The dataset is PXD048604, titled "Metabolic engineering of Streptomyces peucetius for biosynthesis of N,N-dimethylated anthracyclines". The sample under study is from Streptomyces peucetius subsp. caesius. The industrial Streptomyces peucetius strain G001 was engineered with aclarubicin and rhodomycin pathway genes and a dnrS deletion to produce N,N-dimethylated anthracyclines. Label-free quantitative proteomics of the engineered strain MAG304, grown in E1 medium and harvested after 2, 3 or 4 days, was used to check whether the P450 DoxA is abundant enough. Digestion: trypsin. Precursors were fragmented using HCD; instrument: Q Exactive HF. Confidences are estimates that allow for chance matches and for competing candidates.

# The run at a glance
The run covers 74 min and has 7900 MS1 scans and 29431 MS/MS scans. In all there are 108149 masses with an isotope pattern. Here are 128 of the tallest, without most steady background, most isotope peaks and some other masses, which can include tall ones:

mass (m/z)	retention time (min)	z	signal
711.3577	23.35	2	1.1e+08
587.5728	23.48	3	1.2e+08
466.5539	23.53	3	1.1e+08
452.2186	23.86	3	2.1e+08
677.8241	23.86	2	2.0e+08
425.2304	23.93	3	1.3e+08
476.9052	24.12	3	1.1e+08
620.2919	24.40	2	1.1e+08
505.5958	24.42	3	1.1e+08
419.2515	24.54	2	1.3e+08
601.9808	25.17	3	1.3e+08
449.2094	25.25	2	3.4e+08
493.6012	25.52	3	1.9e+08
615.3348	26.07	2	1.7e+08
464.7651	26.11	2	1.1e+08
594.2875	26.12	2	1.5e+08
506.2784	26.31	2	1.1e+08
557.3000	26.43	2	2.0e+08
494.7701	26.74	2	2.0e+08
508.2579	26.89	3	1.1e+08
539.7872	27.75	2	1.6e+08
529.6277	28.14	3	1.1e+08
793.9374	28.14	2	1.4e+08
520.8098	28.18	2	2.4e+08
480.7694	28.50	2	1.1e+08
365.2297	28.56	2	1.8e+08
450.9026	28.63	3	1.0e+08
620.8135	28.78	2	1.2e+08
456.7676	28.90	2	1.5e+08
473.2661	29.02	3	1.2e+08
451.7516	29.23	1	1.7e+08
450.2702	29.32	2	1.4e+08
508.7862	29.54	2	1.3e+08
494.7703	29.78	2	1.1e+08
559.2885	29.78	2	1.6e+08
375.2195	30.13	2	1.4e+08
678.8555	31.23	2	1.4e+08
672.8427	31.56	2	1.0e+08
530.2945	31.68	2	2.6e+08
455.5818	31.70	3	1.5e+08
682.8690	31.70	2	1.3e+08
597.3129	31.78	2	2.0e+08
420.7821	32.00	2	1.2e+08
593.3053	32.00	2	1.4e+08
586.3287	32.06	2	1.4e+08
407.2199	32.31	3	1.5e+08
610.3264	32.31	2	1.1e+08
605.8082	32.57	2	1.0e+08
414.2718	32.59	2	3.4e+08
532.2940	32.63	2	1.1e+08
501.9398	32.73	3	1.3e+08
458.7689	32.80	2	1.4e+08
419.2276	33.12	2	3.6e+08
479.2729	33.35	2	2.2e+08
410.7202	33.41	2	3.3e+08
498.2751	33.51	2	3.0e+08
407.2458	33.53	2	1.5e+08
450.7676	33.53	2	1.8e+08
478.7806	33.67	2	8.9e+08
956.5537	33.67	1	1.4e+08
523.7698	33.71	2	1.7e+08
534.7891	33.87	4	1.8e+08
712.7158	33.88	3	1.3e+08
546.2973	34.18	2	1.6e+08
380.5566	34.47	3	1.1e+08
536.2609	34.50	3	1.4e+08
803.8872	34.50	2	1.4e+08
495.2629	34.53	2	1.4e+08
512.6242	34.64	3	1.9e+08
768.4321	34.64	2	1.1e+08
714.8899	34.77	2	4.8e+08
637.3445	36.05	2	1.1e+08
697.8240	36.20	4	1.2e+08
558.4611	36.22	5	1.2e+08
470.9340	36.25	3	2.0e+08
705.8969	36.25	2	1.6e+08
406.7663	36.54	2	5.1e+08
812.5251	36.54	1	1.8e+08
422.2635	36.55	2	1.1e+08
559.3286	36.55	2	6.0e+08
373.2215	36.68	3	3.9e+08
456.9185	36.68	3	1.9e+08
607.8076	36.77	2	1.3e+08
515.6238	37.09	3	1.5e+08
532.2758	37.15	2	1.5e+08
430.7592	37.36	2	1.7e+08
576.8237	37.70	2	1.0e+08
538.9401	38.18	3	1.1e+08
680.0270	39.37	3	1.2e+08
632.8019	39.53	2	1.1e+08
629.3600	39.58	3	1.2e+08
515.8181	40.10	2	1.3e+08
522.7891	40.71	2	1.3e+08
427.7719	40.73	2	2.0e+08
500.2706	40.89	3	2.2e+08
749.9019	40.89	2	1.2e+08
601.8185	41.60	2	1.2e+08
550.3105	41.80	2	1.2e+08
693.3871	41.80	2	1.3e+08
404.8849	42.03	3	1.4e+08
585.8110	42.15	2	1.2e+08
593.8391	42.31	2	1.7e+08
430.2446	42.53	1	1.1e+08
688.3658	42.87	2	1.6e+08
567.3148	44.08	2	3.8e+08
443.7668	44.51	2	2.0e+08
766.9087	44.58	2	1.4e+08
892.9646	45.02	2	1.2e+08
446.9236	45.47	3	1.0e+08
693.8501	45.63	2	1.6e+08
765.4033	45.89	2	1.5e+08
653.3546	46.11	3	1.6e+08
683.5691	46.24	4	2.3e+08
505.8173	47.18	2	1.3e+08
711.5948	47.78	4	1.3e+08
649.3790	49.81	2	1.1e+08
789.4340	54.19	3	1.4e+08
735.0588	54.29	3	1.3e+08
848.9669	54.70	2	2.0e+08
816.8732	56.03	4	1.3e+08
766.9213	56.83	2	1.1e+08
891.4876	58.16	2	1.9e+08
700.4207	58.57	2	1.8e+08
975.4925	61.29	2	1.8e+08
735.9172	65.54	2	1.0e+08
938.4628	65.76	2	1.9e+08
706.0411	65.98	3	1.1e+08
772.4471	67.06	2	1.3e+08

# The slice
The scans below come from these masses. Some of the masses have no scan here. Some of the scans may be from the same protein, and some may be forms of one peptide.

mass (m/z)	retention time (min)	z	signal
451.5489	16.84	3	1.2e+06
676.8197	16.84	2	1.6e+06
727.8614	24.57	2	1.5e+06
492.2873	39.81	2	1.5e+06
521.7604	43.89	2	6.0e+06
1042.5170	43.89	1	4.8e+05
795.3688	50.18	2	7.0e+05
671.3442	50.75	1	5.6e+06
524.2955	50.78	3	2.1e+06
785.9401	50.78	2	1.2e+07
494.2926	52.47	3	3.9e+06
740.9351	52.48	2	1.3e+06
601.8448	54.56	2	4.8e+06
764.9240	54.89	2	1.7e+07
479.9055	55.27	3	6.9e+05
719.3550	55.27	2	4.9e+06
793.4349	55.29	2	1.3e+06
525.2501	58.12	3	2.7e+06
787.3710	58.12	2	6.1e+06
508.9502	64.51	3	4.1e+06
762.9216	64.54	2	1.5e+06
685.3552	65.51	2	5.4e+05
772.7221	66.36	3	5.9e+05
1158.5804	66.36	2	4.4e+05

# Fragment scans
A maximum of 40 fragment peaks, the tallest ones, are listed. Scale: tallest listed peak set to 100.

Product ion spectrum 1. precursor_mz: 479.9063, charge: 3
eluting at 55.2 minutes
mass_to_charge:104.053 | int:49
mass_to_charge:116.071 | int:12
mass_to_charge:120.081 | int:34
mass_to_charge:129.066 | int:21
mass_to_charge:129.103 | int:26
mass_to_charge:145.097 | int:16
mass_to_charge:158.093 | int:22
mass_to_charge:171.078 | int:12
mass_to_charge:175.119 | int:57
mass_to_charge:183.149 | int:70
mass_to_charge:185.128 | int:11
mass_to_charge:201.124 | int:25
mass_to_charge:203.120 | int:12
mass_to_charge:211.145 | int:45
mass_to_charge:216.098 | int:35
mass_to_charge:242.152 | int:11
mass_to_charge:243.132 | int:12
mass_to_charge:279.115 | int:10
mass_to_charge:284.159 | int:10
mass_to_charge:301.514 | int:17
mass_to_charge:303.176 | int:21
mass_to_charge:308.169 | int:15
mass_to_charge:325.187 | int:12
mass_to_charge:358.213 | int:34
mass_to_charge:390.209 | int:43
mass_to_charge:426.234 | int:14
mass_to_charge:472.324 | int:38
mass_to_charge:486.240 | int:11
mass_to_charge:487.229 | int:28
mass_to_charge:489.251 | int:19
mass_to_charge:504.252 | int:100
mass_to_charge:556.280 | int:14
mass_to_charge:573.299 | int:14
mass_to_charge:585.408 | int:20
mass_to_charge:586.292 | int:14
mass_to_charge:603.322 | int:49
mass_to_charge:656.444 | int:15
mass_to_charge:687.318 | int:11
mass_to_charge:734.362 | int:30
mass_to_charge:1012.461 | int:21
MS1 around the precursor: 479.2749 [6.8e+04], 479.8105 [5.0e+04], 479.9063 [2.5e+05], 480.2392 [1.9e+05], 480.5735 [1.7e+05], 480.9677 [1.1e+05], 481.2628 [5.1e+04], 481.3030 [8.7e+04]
Best hit: TNPIFMMVNSGAR
Chance of being right: 99%
From: DNA-directed RNA polymerase subunit beta' (rpoC, A0ABY6I9X6)
Interpreted peaks:
- 104.053: imm M
- 120.081: imm F
- 129.066: GA internal
- 158.093: y1-NH3+
- 175.119: y1+
- 183.149: PI-CO internal
- 211.145: PI internal
- 216.098: b2+
- 279.115: FM internal
- 303.176: y3+
- 325.187: NPI internal
- 358.213: PIF internal
- 390.209: y4+
- 426.234: b4+
- 486.240: y5-H2O+
- 487.229: y5-NH3+
- 489.251: PIFM internal
- 504.252: y5+
- 556.280: b5-NH3+
- 573.299: b5+
- 586.292: y6-NH3+
- 603.322: y6+
- 687.318: b6-NH3+
- 734.362: y7+
- 1012.461: y9+

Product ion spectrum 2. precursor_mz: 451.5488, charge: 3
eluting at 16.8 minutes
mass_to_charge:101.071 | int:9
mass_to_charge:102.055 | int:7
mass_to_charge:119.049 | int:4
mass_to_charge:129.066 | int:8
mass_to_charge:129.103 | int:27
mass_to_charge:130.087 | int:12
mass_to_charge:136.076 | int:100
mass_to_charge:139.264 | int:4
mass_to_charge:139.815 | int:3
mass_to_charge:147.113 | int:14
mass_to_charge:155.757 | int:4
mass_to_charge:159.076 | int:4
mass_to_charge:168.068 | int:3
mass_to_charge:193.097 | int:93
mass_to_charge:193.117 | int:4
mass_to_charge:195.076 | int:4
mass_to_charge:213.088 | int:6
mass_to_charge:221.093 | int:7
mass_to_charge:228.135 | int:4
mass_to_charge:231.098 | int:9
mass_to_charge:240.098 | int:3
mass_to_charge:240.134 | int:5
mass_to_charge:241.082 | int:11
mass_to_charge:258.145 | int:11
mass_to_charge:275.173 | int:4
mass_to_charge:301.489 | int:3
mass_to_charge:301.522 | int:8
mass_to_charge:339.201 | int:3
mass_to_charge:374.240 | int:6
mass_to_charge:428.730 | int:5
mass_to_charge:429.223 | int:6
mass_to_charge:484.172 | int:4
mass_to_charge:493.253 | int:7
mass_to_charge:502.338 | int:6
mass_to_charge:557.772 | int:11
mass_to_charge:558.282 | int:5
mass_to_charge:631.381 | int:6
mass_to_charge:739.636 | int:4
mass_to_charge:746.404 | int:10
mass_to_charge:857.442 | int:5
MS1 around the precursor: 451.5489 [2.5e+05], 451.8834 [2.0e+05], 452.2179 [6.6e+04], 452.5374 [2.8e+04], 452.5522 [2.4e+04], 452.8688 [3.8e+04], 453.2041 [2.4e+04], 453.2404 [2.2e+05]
Best hit: GYEEQDEKVQK
Chance of being right: 99%
From: DNA-directed RNA polymerase subunit beta' (rpoC, A0ABY6I9X6)
Interpreted peaks:
- 101.071: imm Q
- 102.055: imm E
- 129.103: y1-H2O+
- 130.087: y1-NH3+
- 136.076: imm Y
- 147.113: y1+
- 193.097: a2+
- 221.093: b2+
- 228.135: VQ internal
- 258.145: y2-NH3+
- 275.173: y2+
- 374.240: y3+
- 428.730: y7-H2O++
- 429.223: y7-NH3++
- 493.253: y8-H2O++
- 502.338: y4+
- 557.772: y9-H2O++
- 631.381: y5+
- 746.404: y6+
- 857.442: y7-NH3+

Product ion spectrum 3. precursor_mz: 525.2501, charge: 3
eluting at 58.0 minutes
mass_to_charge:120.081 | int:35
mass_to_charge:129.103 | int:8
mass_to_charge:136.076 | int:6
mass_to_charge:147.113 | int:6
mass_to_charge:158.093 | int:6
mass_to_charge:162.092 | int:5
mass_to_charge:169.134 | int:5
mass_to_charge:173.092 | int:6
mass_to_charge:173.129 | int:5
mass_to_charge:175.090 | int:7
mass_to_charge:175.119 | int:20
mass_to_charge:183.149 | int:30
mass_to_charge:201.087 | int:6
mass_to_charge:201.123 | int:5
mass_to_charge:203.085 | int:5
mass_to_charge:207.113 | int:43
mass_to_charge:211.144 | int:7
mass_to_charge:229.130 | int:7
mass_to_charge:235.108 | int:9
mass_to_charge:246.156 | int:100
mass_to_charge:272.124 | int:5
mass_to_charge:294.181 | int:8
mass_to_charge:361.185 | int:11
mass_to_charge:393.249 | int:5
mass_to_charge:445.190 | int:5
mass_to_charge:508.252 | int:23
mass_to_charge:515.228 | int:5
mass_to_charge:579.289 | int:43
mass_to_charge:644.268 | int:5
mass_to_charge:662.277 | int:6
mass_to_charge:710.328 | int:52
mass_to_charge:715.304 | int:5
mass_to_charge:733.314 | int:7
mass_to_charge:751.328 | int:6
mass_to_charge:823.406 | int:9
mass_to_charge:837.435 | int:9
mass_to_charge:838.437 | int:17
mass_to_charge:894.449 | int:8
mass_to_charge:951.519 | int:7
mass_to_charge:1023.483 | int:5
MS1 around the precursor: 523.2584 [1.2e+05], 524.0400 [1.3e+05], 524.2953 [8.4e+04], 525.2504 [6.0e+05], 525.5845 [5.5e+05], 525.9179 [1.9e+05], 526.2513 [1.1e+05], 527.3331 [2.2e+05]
Best hit: SFGSTAEAIMAFDAR
Chance of being right: 99%
From: DNA-directed RNA polymerase subunit beta' (rpoC, A0ABY6I9X6)
Interpreted peaks:
- 120.081: imm F
- 158.093: y1-NH3+
- 173.092: TA internal
- 175.090: MA-CO internal
- 175.119: y1+
- 201.087: AE internal
- 203.085: MA internal
- 207.113: a2+
- 229.130: y2-NH3+
- 235.108: b2+
- 246.156: y2+
- 272.124: AEA internal
- 361.185: y3+
- 508.252: y4+
- 579.289: y5+
- 662.277: b7-H2O+
- 710.328: y6+
- 733.314: b8-H2O+
- 751.328: b8+
- 823.406: y7+
- 894.449: y8+
- 1023.483: y9+

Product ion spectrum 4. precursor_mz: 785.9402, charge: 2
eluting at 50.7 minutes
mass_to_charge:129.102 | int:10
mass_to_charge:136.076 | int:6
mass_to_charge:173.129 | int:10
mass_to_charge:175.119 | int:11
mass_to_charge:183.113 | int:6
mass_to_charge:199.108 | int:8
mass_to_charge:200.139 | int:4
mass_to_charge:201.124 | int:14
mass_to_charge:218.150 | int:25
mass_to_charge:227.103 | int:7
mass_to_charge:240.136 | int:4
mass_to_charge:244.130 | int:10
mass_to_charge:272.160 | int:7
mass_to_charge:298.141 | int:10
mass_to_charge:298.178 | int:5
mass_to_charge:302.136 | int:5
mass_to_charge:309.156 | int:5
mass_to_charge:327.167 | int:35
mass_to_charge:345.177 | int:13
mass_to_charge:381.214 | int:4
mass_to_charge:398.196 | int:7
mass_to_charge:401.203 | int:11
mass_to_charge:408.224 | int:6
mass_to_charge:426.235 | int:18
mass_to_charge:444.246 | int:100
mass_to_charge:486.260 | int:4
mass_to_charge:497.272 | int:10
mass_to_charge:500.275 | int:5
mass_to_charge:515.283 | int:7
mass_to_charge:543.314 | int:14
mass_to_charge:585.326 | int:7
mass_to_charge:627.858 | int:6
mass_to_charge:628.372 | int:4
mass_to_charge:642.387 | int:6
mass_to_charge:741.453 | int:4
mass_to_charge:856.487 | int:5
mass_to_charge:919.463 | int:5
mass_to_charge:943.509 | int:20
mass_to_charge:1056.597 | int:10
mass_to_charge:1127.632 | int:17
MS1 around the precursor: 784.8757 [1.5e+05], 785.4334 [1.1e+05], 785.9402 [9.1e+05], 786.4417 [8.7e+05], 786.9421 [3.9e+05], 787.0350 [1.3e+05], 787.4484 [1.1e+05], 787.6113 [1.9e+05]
Best hit: SGVTVAISDVVVPEAK
Chance of being right: 99%
From: DNA-directed RNA polymerase subunit beta' (rpoC, A0ABY6I9X6)
Interpreted peaks:
- 129.102: y1-H2O+
- 199.108: PE-CO internal
- 200.139: y2-H2O+
- 201.124: y2-NH3+
- 218.150: y2+
- 227.103: PE internal
- 244.130: b3+
- 272.160: TVA internal
- 298.141: PEA internal
- 302.136: SDV internal
- 327.167: b4-H2O+
- 345.177: b4+
- 401.203: SDVV internal
- 426.235: b5-H2O+
- 444.246: b5+
- 497.272: b6-H2O+
- 515.283: b6+
- 543.314: y5+
- 628.372: b7+
- 642.387: y6+
- 741.453: y7+
- 856.487: y8+
- 943.509: y9+
- 1056.597: y10+
- 1127.632: b12+

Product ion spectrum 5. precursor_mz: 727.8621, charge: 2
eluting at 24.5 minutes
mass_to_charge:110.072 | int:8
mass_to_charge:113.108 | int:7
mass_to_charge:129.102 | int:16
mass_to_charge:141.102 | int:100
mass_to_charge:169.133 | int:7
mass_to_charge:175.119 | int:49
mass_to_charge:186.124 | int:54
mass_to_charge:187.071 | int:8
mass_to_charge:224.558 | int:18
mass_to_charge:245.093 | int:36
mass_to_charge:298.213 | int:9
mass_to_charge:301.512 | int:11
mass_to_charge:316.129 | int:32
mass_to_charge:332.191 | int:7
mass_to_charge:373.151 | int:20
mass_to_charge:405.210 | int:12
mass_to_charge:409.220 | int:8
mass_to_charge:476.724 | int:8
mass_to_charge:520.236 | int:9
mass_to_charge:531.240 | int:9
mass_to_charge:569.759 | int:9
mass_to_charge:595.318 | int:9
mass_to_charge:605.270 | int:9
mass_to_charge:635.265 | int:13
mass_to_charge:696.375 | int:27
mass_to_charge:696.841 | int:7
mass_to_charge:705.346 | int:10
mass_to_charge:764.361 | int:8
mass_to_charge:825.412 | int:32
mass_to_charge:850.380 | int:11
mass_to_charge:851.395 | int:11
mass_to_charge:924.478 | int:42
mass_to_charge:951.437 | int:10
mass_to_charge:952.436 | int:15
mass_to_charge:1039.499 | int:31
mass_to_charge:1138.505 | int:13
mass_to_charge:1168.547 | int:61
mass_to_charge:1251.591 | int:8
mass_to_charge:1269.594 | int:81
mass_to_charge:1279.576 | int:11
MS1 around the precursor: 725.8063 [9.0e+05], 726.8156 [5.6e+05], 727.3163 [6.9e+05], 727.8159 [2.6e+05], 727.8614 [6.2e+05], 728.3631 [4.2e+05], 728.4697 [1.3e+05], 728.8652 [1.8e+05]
Best hit: K(+57.02)TEDVETSVYAR
Chance of being right: 55%
Next best: (+57.02)-KTEDVETSVYAR [35%]
From: DNA-directed RNA polymerase subunit beta' (rpoC, A0ABY6I9X6)
Interpreted peaks for the first candidate:
- 175.119: y1+
- 409.220: y3+
- 531.240: b4+
- 595.318: y5+
- 696.375: y6+
- 825.412: y7+
- 924.478: y8+
- 1039.499: y9+
- 1168.547: y10+
- 1251.591: y11-H2O+
- 1269.594: y11+

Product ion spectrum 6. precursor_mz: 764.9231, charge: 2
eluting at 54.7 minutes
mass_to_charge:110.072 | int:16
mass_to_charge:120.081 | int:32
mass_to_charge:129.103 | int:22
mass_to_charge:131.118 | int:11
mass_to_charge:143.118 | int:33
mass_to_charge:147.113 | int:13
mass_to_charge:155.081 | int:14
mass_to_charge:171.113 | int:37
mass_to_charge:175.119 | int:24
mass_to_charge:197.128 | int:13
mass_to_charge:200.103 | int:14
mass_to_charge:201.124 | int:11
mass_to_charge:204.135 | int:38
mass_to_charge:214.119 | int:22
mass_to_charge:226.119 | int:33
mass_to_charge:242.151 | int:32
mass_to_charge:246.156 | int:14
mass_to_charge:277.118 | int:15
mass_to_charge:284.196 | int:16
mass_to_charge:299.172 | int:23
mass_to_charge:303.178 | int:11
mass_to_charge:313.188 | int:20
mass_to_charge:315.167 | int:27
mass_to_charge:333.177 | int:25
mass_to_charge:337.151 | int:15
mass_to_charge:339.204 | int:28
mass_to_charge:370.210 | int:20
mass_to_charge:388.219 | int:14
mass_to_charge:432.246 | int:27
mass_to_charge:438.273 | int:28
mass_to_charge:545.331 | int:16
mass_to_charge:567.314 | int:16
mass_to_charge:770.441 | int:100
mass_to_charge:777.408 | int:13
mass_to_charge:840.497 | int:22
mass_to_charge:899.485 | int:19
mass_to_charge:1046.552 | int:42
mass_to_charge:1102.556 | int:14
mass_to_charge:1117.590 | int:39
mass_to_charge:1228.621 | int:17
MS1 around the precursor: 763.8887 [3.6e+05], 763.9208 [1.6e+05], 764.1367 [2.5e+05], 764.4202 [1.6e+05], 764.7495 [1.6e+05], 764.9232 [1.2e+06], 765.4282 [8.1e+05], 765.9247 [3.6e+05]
Best hit: LGIQAFEPQLVEGK
Chance of being right: 99%
From: DNA-directed RNA polymerase subunit beta' (rpoC, A0ABY6I9X6)
Interpreted peaks:
- 120.081: imm F
- 129.103: y1-H2O+
- 143.118: a2+
- 147.113: y1+
- 171.113: b2+
- 200.103: QA internal
- 204.135: y2+
- 226.119: PQ internal
- 242.151: IQ internal
- 277.118: FE internal
- 284.196: b3+
- 299.172: GIQ internal
- 313.188: IQA internal
- 315.167: y3-H2O+
- 333.177: y3+
- 339.204: PQL internal
- 370.210: GIQA internal
- 432.246: y4+
- 438.273: PQLV internal
- 545.331: y5+
- 567.314: PQLVE internal
- 770.441: y7+
- 899.485: y8+
- 1046.552: y9+
- 1117.590: y10+
- 1228.621: y11-NH3+

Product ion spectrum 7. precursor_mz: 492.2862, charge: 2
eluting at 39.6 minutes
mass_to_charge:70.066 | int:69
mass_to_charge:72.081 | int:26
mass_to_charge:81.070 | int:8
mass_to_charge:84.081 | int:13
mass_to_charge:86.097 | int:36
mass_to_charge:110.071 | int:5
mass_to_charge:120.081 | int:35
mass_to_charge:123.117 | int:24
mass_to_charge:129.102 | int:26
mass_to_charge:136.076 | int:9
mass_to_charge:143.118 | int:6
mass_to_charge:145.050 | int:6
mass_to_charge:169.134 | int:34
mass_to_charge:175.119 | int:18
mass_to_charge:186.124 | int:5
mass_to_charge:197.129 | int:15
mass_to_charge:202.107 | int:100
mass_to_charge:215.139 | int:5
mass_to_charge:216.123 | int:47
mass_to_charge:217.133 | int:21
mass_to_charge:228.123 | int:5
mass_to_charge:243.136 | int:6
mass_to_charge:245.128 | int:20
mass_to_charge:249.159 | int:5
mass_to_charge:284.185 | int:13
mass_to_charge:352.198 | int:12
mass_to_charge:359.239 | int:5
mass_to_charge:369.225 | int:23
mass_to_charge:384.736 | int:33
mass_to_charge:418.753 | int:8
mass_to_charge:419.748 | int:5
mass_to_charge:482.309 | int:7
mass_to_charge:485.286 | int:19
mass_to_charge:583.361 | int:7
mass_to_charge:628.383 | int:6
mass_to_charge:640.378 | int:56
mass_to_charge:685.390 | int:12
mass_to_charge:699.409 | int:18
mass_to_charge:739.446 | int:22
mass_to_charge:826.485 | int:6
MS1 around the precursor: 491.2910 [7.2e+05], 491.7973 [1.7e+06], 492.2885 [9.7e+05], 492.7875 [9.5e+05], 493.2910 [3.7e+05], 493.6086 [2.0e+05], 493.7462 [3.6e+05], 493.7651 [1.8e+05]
Best hit: FPVGTIPPR
Chance of being right: 99%
From: DNA-directed RNA polymerase subunit beta' (rpoC, A0ABY6I9X6)
Interpreted peaks:
- 70.066: imm P
- 72.081: imm V
- 86.097: imm L/I
- 120.081: imm F
- 169.134: PV-CO internal
- 175.119: y1+
- 197.129: PV internal
- 215.139: TI internal
- 217.133: a2+
- 245.128: b2+
- 352.198: y3-NH3+
- 369.225: y3+
- 418.753: y8++
- 482.309: y4+
- 583.361: y5+
- 640.378: y6+
- 739.446: y7+

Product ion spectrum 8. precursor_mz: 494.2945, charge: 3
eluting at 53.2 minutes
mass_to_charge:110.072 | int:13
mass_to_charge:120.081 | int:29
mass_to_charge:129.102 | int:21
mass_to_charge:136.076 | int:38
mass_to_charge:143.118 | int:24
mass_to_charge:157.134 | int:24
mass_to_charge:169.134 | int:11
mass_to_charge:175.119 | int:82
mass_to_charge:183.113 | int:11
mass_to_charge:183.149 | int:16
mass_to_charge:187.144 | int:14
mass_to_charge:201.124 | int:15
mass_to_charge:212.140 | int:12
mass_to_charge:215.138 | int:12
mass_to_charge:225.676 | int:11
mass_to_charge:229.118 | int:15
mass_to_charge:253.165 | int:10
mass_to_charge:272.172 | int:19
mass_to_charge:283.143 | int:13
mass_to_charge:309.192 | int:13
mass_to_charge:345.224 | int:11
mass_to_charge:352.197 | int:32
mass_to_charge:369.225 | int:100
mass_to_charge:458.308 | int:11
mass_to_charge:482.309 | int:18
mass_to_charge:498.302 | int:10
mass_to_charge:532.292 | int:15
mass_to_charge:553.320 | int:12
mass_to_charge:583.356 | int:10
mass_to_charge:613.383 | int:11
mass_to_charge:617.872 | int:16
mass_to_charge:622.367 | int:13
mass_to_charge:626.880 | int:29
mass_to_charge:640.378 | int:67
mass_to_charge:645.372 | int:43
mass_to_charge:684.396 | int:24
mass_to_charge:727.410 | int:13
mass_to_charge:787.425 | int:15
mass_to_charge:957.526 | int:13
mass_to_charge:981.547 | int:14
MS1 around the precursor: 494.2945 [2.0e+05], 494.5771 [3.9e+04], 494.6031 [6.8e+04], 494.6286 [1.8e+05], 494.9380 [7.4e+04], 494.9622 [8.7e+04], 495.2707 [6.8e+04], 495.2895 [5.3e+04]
Against scan 7, the neutral mass is about 497.30 Da heavier. Recurring here: scan 7's y1+, y3+, y4+, y5+ and y6+.
Best hit: IDIRFPVGTIPPR
Chance of being right: 99%
From: DNA-directed RNA polymerase subunit beta' (rpoC, A0ABY6I9X6)
Interpreted peaks:
- 120.081: imm F
- 175.119: y1+
- 187.144: TI-CO internal
- 201.124: a2+
- 215.138: TI internal
- 229.118: b2+
- 272.172: y2+
- 352.197: y3-NH3+
- 369.225: y3+
- 482.309: y4+
- 498.302: b4+
- 532.292: DIRF internal
- 583.356: y5+
- 617.872: y11-H2O++
- 622.367: y6-H2O+
- 626.880: y11++
- 640.378: y6+
- 645.372: b5+
- 684.396: y12++
- 981.547: b9-H2O+

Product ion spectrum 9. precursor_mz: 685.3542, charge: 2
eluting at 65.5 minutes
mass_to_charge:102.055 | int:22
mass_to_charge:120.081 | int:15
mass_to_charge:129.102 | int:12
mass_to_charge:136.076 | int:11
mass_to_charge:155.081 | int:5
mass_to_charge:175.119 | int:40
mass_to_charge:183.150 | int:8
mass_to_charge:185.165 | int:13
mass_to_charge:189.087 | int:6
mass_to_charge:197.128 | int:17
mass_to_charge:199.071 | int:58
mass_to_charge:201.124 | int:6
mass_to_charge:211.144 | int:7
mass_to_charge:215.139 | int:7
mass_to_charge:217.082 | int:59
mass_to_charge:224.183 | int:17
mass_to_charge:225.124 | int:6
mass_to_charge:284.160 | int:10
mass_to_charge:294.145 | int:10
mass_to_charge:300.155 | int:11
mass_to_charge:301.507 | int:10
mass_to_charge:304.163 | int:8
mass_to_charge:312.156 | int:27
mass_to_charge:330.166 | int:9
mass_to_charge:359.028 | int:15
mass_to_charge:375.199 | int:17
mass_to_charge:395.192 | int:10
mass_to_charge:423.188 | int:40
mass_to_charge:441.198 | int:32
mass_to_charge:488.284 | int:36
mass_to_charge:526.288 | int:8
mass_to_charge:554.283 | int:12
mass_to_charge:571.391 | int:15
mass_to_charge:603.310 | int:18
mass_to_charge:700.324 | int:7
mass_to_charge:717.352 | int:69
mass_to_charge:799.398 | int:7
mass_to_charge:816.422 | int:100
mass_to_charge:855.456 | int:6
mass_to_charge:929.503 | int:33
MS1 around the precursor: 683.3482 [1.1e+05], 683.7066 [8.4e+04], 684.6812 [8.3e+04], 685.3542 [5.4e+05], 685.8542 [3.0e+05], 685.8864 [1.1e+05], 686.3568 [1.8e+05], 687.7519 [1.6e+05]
Best hit: (-17.03)-QLSEIVNDLAER
Chance of being right: 99%
From: DNA-directed RNA polymerase subunit beta' (rpoC, A0ABY6I9X6)
Interpreted peaks:
- 102.055: imm E
- 175.119: y1+
- 189.087: SE-CO internal
- 197.128: a2+
- 199.071: SE-H2O internal
- 201.124: LS internal
- 217.082: SE internal
- 225.124: b2+
- 284.160: a3+
- 294.145: b3-H2O+
- 300.155: DLA internal
- 304.163: y2+
- 312.156: b3+
- 330.166: LSE internal
- 375.199: y3+
- 423.188: b4-H2O+
- 441.198: b4+
- 488.284: y4+
- 526.288: a5+
- 554.283: b5+
- 603.310: y5+
- 700.324: y6-NH3+
- 717.352: y6+
- 799.398: y7-NH3+
- 816.422: y7+
- 929.503: y8+

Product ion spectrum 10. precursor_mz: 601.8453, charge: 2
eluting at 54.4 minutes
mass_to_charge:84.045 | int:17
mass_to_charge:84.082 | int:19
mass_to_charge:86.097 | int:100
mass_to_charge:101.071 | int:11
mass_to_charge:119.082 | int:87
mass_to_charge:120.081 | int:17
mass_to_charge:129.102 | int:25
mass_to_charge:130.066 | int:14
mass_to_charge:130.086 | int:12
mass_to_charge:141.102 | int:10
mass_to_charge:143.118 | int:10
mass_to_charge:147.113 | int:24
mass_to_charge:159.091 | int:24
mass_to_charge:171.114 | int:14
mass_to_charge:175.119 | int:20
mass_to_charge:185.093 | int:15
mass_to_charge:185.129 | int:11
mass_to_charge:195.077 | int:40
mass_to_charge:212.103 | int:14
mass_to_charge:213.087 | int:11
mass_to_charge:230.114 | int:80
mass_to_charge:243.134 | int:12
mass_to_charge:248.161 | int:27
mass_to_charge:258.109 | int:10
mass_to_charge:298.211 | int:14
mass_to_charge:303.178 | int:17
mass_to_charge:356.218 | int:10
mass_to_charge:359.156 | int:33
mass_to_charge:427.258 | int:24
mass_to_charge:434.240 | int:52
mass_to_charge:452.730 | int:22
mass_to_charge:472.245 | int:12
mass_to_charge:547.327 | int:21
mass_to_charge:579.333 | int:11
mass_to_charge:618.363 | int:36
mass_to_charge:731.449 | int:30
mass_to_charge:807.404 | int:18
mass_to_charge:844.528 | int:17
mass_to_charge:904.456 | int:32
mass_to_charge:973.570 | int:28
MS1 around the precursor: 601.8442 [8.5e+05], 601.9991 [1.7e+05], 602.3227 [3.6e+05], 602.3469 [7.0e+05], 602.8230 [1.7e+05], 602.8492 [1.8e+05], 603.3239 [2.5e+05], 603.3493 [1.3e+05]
Best hit: TQELIAIWTK
Chance of being right: 99%
From: DNA-directed RNA polymerase subunit beta' (rpoC, A0ABY6I9X6)
Interpreted peaks:
- 84.045: imm E-H2O
- 84.082: imm K-NH3
- 86.097: imm L/I
- 101.071: imm Q
- 129.102: y1-H2O+
- 130.086: y1-NH3+
- 147.113: y1+
- 159.091: imm W
- 185.129: IA internal
- 212.103: b2-H2O+
- 213.087: b2-NH3+
- 230.114: b2+
- 243.134: EL internal
- 248.161: y2+
- 258.109: QE internal
- 298.211: LIA internal
- 356.218: ELI internal
- 359.156: b3+
- 427.258: ELIA internal
- 434.240: y3+
- 472.245: b4+
- 547.327: y4+
- 618.363: y5+
- 731.449: y6+
- 844.528: y7+
- 973.570: y8+

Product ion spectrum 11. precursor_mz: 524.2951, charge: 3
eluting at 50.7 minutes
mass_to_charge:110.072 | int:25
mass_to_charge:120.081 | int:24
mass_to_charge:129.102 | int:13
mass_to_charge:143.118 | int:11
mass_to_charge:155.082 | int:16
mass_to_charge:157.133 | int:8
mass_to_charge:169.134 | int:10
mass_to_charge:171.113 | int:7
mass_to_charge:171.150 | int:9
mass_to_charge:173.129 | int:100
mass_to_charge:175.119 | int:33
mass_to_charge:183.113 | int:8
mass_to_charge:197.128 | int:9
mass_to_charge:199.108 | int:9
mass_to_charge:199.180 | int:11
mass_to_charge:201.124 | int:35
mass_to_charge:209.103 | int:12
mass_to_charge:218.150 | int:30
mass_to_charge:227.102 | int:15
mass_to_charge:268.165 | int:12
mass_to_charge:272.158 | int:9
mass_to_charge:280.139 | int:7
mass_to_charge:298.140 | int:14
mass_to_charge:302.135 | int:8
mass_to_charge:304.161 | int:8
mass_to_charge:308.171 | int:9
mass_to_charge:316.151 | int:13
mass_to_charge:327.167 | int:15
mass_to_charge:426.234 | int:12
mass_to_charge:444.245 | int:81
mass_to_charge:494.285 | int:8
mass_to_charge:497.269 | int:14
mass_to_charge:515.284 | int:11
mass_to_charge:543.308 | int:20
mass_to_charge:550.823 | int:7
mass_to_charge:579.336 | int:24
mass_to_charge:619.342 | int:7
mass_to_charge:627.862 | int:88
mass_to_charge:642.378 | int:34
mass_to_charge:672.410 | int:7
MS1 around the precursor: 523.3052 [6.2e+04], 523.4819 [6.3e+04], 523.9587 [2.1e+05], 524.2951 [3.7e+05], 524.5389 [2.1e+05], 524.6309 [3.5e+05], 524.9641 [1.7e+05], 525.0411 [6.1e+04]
Same neutral mass as scan 4, at another charge and at about the same time. Shared peaks include scan 4's b5+, b6+, y2+, y5+ and y6+.
Best hit: SGVTVAISDVVVPEAK
Chance of being right: 90%
From: DNA-directed RNA polymerase subunit beta' (rpoC, A0ABY6I9X6)
Interpreted peaks:
- 129.102: y1-H2O+
- 201.124: y2-NH3+
- 218.150: y2+
- 272.158: y5++
- 298.140: PEA internal
- 302.135: SDV internal
- 316.151: ISD internal
- 327.167: b4-H2O+
- 426.234: b5-H2O+
- 444.245: b5+
- 497.269: b6-H2O+
- 515.284: b6+
- 543.308: y5+
- 642.378: y6+

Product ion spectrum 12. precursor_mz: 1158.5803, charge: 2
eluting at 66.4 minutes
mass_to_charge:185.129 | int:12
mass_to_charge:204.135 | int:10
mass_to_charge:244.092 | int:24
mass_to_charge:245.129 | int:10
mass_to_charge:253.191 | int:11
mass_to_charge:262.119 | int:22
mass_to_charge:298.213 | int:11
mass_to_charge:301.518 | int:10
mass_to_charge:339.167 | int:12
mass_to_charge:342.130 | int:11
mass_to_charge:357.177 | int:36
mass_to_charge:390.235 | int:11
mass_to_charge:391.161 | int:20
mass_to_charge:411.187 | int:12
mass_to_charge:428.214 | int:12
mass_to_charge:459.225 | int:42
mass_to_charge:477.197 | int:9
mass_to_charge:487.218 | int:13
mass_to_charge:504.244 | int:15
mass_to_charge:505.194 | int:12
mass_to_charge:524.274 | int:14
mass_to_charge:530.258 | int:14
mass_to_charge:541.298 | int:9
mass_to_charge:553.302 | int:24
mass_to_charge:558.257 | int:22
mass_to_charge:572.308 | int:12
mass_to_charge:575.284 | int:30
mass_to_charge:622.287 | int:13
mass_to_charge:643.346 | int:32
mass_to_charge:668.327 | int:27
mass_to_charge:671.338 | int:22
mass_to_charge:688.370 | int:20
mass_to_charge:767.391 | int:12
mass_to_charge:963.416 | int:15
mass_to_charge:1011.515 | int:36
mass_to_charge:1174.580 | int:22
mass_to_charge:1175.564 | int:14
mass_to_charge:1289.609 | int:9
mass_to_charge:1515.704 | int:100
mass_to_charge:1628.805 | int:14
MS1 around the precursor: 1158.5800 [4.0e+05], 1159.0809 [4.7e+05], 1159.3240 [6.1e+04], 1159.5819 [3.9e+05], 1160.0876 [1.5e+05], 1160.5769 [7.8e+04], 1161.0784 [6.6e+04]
Best hit: ALFNELLPEDYPFVDYSVGK
Chance of being right: 99%
From: DNA-directed RNA polymerase subunit beta' (rpoC, A0ABY6I9X6)
Interpreted peaks:
- 185.129: b2+
- 204.135: y2+
- 244.092: NE internal
- 245.129: PF internal
- 262.119: FN internal
- 339.167: NEL-H2O internal
- 342.130: PED internal
- 357.177: NEL internal
- 390.235: y4+
- 391.161: FNE internal
- 459.225: PFVD internal
- 504.244: LFNE internal
- 505.194: PEDY internal
- 553.302: y5+
- 558.257: b5-NH3+
- 575.284: b5+
- 622.287: PFVDY internal
- 668.327: y6+
- 671.338: b6-NH3+
- 688.370: b6+
- 767.391: y7+
- 1011.515: y9+
- 1174.580: y10+
- 1289.609: y11+
- 1515.704: y13+

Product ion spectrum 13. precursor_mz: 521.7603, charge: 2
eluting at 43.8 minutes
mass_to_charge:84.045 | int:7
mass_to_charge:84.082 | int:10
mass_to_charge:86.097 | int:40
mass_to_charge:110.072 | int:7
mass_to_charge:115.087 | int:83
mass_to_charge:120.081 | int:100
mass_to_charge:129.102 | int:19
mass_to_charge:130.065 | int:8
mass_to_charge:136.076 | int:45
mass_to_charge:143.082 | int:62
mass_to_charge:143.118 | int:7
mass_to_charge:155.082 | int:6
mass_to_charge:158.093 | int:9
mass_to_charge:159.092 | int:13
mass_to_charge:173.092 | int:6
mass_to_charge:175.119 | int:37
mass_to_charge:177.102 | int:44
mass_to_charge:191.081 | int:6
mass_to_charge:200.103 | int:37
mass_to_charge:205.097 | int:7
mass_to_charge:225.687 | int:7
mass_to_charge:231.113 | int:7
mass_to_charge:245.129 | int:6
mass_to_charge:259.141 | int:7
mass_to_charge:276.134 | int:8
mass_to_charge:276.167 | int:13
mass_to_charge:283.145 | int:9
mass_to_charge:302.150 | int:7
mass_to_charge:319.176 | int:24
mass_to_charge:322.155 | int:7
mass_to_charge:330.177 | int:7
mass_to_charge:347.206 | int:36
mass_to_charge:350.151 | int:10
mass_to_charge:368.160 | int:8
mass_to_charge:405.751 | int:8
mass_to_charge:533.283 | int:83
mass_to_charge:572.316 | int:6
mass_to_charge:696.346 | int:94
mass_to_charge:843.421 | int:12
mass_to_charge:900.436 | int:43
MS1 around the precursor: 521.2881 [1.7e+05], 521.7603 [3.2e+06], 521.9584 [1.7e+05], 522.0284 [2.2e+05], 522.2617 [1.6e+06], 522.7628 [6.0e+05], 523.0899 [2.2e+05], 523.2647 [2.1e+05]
Best hit: AAGFYWATR
Chance of being right: 99%
From: DNA-directed RNA polymerase subunit beta' (rpoC, A0ABY6I9X6)
Interpreted peaks:
- 115.087: a2+
- 120.081: imm F
- 136.076: imm Y
- 143.082: b2+
- 155.082: AT-H2O internal
- 158.093: y1-NH3+
- 159.092: imm W
- 173.092: AT internal
- 175.119: y1+
- 177.102: GF-CO internal
- 200.103: b3+
- 205.097: GF internal
- 259.141: y2-NH3+
- 276.134: AGF internal
- 276.167: y2+
- 322.155: YW-CO internal
- 330.177: y3-NH3+
- 347.206: y3+
- 350.151: YW internal
- 368.160: GFY internal
- 533.283: y4+
- 696.346: y5+
- 843.421: y6+
- 900.436: y7+

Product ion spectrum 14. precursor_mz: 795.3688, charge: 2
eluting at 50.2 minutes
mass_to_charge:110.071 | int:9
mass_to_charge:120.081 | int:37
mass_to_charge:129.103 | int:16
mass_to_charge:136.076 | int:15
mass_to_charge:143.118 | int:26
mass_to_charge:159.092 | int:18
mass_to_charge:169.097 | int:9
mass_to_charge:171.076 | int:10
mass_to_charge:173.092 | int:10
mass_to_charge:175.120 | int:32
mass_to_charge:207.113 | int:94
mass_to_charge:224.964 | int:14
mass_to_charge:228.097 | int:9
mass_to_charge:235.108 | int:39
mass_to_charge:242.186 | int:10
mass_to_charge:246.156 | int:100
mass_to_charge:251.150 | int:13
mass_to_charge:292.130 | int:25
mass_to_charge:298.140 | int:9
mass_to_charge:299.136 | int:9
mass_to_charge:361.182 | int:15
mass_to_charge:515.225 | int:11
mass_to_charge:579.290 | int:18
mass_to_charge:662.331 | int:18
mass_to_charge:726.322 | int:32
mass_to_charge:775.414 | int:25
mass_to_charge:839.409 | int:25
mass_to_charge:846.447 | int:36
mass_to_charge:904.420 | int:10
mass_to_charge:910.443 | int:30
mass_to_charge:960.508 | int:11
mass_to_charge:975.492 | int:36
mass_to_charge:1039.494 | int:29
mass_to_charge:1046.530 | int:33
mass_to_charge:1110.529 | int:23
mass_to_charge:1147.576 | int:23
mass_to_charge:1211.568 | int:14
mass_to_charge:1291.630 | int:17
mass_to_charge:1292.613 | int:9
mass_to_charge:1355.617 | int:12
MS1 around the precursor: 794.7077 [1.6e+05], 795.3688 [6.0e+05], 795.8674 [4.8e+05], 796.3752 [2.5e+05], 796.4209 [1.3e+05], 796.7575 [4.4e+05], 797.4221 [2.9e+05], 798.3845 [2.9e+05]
Against scan 3, the neutral mass is about 15.99 Da heavier. Recurring here: that scan's b2+, y1+, y2+, y3+ and y5+. Moved by the same mass: that scan's y6+ to 726.322, y7+ to 839.409, y8+ to 910.443, y9+ to 1039.494.
Best hit: SFGSTAEAIM(+15.99)AFDAR
Chance of being right: 99%
From: DNA-directed RNA polymerase subunit beta' (rpoC, A0ABY6I9X6)
Interpreted peaks:
- 120.081: imm F
- 173.092: TA internal
- 175.120: y1+
- 207.113: a2+
- 235.108: b2+
- 246.156: y2+
- 292.130: b3+
- 361.182: y3+
- 579.290: y5+
- 662.331: y6-CH4SO+
- 726.322: y6+
- 775.414: y7-CH4SO+
- 839.409: y7+
- 846.447: y8-CH4SO+
- 910.443: y8+
- 975.492: y9-CH4SO+
- 1039.494: y9+
- 1046.530: y10-CH4SO+
- 1110.529: y10+
- 1147.576: y11-CH4SO+
- 1211.568: y11+
- 1291.630: y13-CH4SO+
- 1355.617: y13+

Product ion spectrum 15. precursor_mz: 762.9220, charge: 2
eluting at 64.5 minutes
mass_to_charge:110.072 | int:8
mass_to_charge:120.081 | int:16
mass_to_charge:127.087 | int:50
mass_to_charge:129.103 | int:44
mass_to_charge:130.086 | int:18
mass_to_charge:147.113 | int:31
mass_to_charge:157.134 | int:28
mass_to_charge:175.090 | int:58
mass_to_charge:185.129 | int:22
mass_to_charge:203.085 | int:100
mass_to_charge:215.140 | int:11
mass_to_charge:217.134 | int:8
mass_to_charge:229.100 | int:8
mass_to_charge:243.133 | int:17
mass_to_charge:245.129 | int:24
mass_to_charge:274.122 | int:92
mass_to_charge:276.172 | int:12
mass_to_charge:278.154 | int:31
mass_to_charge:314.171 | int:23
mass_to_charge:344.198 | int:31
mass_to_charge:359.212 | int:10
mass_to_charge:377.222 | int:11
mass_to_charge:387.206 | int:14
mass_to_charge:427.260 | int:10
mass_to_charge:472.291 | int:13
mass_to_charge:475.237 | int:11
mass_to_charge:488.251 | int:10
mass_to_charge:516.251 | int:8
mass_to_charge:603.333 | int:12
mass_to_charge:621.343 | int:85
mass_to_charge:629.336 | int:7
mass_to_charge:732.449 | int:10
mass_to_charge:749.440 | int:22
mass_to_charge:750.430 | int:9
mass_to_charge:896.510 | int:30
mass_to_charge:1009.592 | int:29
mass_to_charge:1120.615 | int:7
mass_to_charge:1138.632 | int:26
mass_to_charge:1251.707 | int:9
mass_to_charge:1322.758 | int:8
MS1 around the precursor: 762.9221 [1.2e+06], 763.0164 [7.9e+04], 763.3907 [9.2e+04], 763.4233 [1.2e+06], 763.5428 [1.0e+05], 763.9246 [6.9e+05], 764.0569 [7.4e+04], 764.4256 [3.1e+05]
Best hit: AMALELFKPFVMK
Chance of being right: 99%
From: DNA-directed RNA polymerase subunit beta' (rpoC, A0ABY6I9X6)
Interpreted peaks:
- 120.081: imm F
- 129.103: y1-H2O+
- 130.086: y1-NH3+
- 147.113: y1+
- 157.134: AL-CO internal
- 175.090: a2+
- 185.129: AL internal
- 203.085: b2+
- 215.140: LE-CO internal
- 217.134: PF-CO internal
- 243.133: LE internal
- 245.129: PF internal
- 274.122: b3+
- 276.172: FK internal
- 278.154: y2+
- 314.171: ALE internal
- 344.198: PFV internal
- 359.212: y3-H2O+
- 377.222: y3+
- 387.206: b4+
- 472.291: KPFV internal
- 475.237: PFVM internal
- 488.251: a5+
- 516.251: b5+
- 621.343: y5+
- 629.336: b6+
- 749.440: y6+
- 896.510: y7+
- 1009.592: y8+
- 1120.615: y9-H2O+
- 1138.632: y9+
- 1251.707: y10+
- 1322.758: y11+

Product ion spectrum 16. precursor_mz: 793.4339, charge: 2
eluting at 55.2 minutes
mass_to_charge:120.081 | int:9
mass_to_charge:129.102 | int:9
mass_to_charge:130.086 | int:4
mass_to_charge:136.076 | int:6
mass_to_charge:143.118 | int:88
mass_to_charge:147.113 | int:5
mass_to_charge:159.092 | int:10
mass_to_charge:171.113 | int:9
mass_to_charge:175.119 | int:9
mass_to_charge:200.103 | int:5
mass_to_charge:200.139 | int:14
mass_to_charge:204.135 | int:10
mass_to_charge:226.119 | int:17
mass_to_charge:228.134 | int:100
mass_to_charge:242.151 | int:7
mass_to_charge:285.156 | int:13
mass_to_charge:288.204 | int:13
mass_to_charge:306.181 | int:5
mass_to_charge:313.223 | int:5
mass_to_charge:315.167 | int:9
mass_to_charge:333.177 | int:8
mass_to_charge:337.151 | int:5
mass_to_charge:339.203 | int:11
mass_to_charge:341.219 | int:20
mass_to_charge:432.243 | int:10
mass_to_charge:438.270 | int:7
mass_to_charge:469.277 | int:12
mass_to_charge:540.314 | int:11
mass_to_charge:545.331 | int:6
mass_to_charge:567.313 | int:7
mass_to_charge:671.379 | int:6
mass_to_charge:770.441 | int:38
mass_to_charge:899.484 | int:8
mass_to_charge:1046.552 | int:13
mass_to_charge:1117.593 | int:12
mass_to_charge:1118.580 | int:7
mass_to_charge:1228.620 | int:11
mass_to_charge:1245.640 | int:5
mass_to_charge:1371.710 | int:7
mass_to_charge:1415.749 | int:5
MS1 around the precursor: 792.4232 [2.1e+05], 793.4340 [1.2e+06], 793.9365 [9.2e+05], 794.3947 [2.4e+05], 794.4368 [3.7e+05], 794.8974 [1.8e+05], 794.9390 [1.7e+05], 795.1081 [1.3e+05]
Against scan 6, the neutral mass is about 57.02 Da heavier. The peaks in common include scan 6's y2+, y3+, y4+, y5+, y7+, y8+, y9+ and y10+. Moved by the same mass: that scan's b2+ to 228.134, b3+ to 341.219.
Best hit: (+57.02)-LGIQAFEPQLVEGK
Chance of being right: 90%
From: DNA-directed RNA polymerase subunit beta' (rpoC, A0ABY6I9X6)
Interpreted peaks:
- 120.081: imm F
- 129.102: y1-H2O+
- 130.086: y1-NH3+
- 143.118: a1+
- 147.113: y1+
- 171.113: b1+
- 200.103: QA internal
- 200.139: a2+
- 204.135: y2+
- 226.119: PQ internal
- 228.134: b2+
- 242.151: IQ internal
- 313.223: a3+
- 315.167: y3-H2O+
- 333.177: y3+
- 339.203: PQL internal
- 341.219: b3+
- 432.243: y4+
- 438.270: PQLV internal
- 469.277: b4+
- 540.314: b5+
- 545.331: y5+
- 567.313: PQLVE internal
- 770.441: y7+
- 899.484: y8+
- 1046.552: y9+
- 1117.593: y10+
- 1228.620: y11-NH3+
- 1245.640: y11+
- 1415.749: y13+

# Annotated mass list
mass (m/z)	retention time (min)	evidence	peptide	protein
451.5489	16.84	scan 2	GYEEQDEKVQK	rpoC
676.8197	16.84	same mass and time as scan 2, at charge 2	GYEEQDEKVQK	rpoC
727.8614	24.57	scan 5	K(+57.02)TEDVETSVYAR (site uncertain)	rpoC
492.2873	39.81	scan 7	FPVGTIPPR	rpoC
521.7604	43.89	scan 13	AAGFYWATR	rpoC
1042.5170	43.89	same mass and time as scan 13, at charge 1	AAGFYWATR	rpoC
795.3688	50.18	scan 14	SFGSTAEAIM(+15.99)AFDAR	rpoC
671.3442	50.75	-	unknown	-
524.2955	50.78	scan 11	SGVTVAISDVVVPEAK	rpoC
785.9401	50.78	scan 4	SGVTVAISDVVVPEAK	rpoC
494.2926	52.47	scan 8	IDIRFPVGTIPPR	rpoC
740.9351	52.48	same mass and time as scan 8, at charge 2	IDIRFPVGTIPPR	rpoC
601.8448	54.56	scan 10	TQELIAIWTK	rpoC
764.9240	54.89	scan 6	LGIQAFEPQLVEGK	rpoC
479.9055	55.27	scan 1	TNPIFMMVNSGAR	rpoC
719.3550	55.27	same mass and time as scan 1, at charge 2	TNPIFMMVNSGAR	rpoC
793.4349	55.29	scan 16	(+57.02)-LGIQAFEPQLVEGK	rpoC
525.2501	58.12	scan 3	SFGSTAEAIMAFDAR	rpoC
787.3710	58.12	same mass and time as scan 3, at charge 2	SFGSTAEAIMAFDAR	rpoC
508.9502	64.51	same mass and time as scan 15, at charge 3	AMALELFKPFVMK	rpoC
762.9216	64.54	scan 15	AMALELFKPFVMK	rpoC
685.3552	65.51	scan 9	(-17.03)-QLSEIVNDLAER	rpoC
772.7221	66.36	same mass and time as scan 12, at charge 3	ALFNELLPEDYPFVDYSVGK	rpoC
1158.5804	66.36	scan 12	ALFNELLPEDYPFVDYSVGK	rpoC

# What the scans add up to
- Scans 1, 2, 3, 4, 5, 6, 7, 8, 9, 10, 11, 12, 13, 14, 15 and 16: 13 peptides of DNA-directed RNA polymerase subunit beta' (rpoC, A0ABY6I9X6). These scans cover residues 446-458, 507-520, 603-617, 625-637, 666-685, 687-698, 713-737, 743-753, 766-775, 791-803 and 907-918 of its 1299 residues.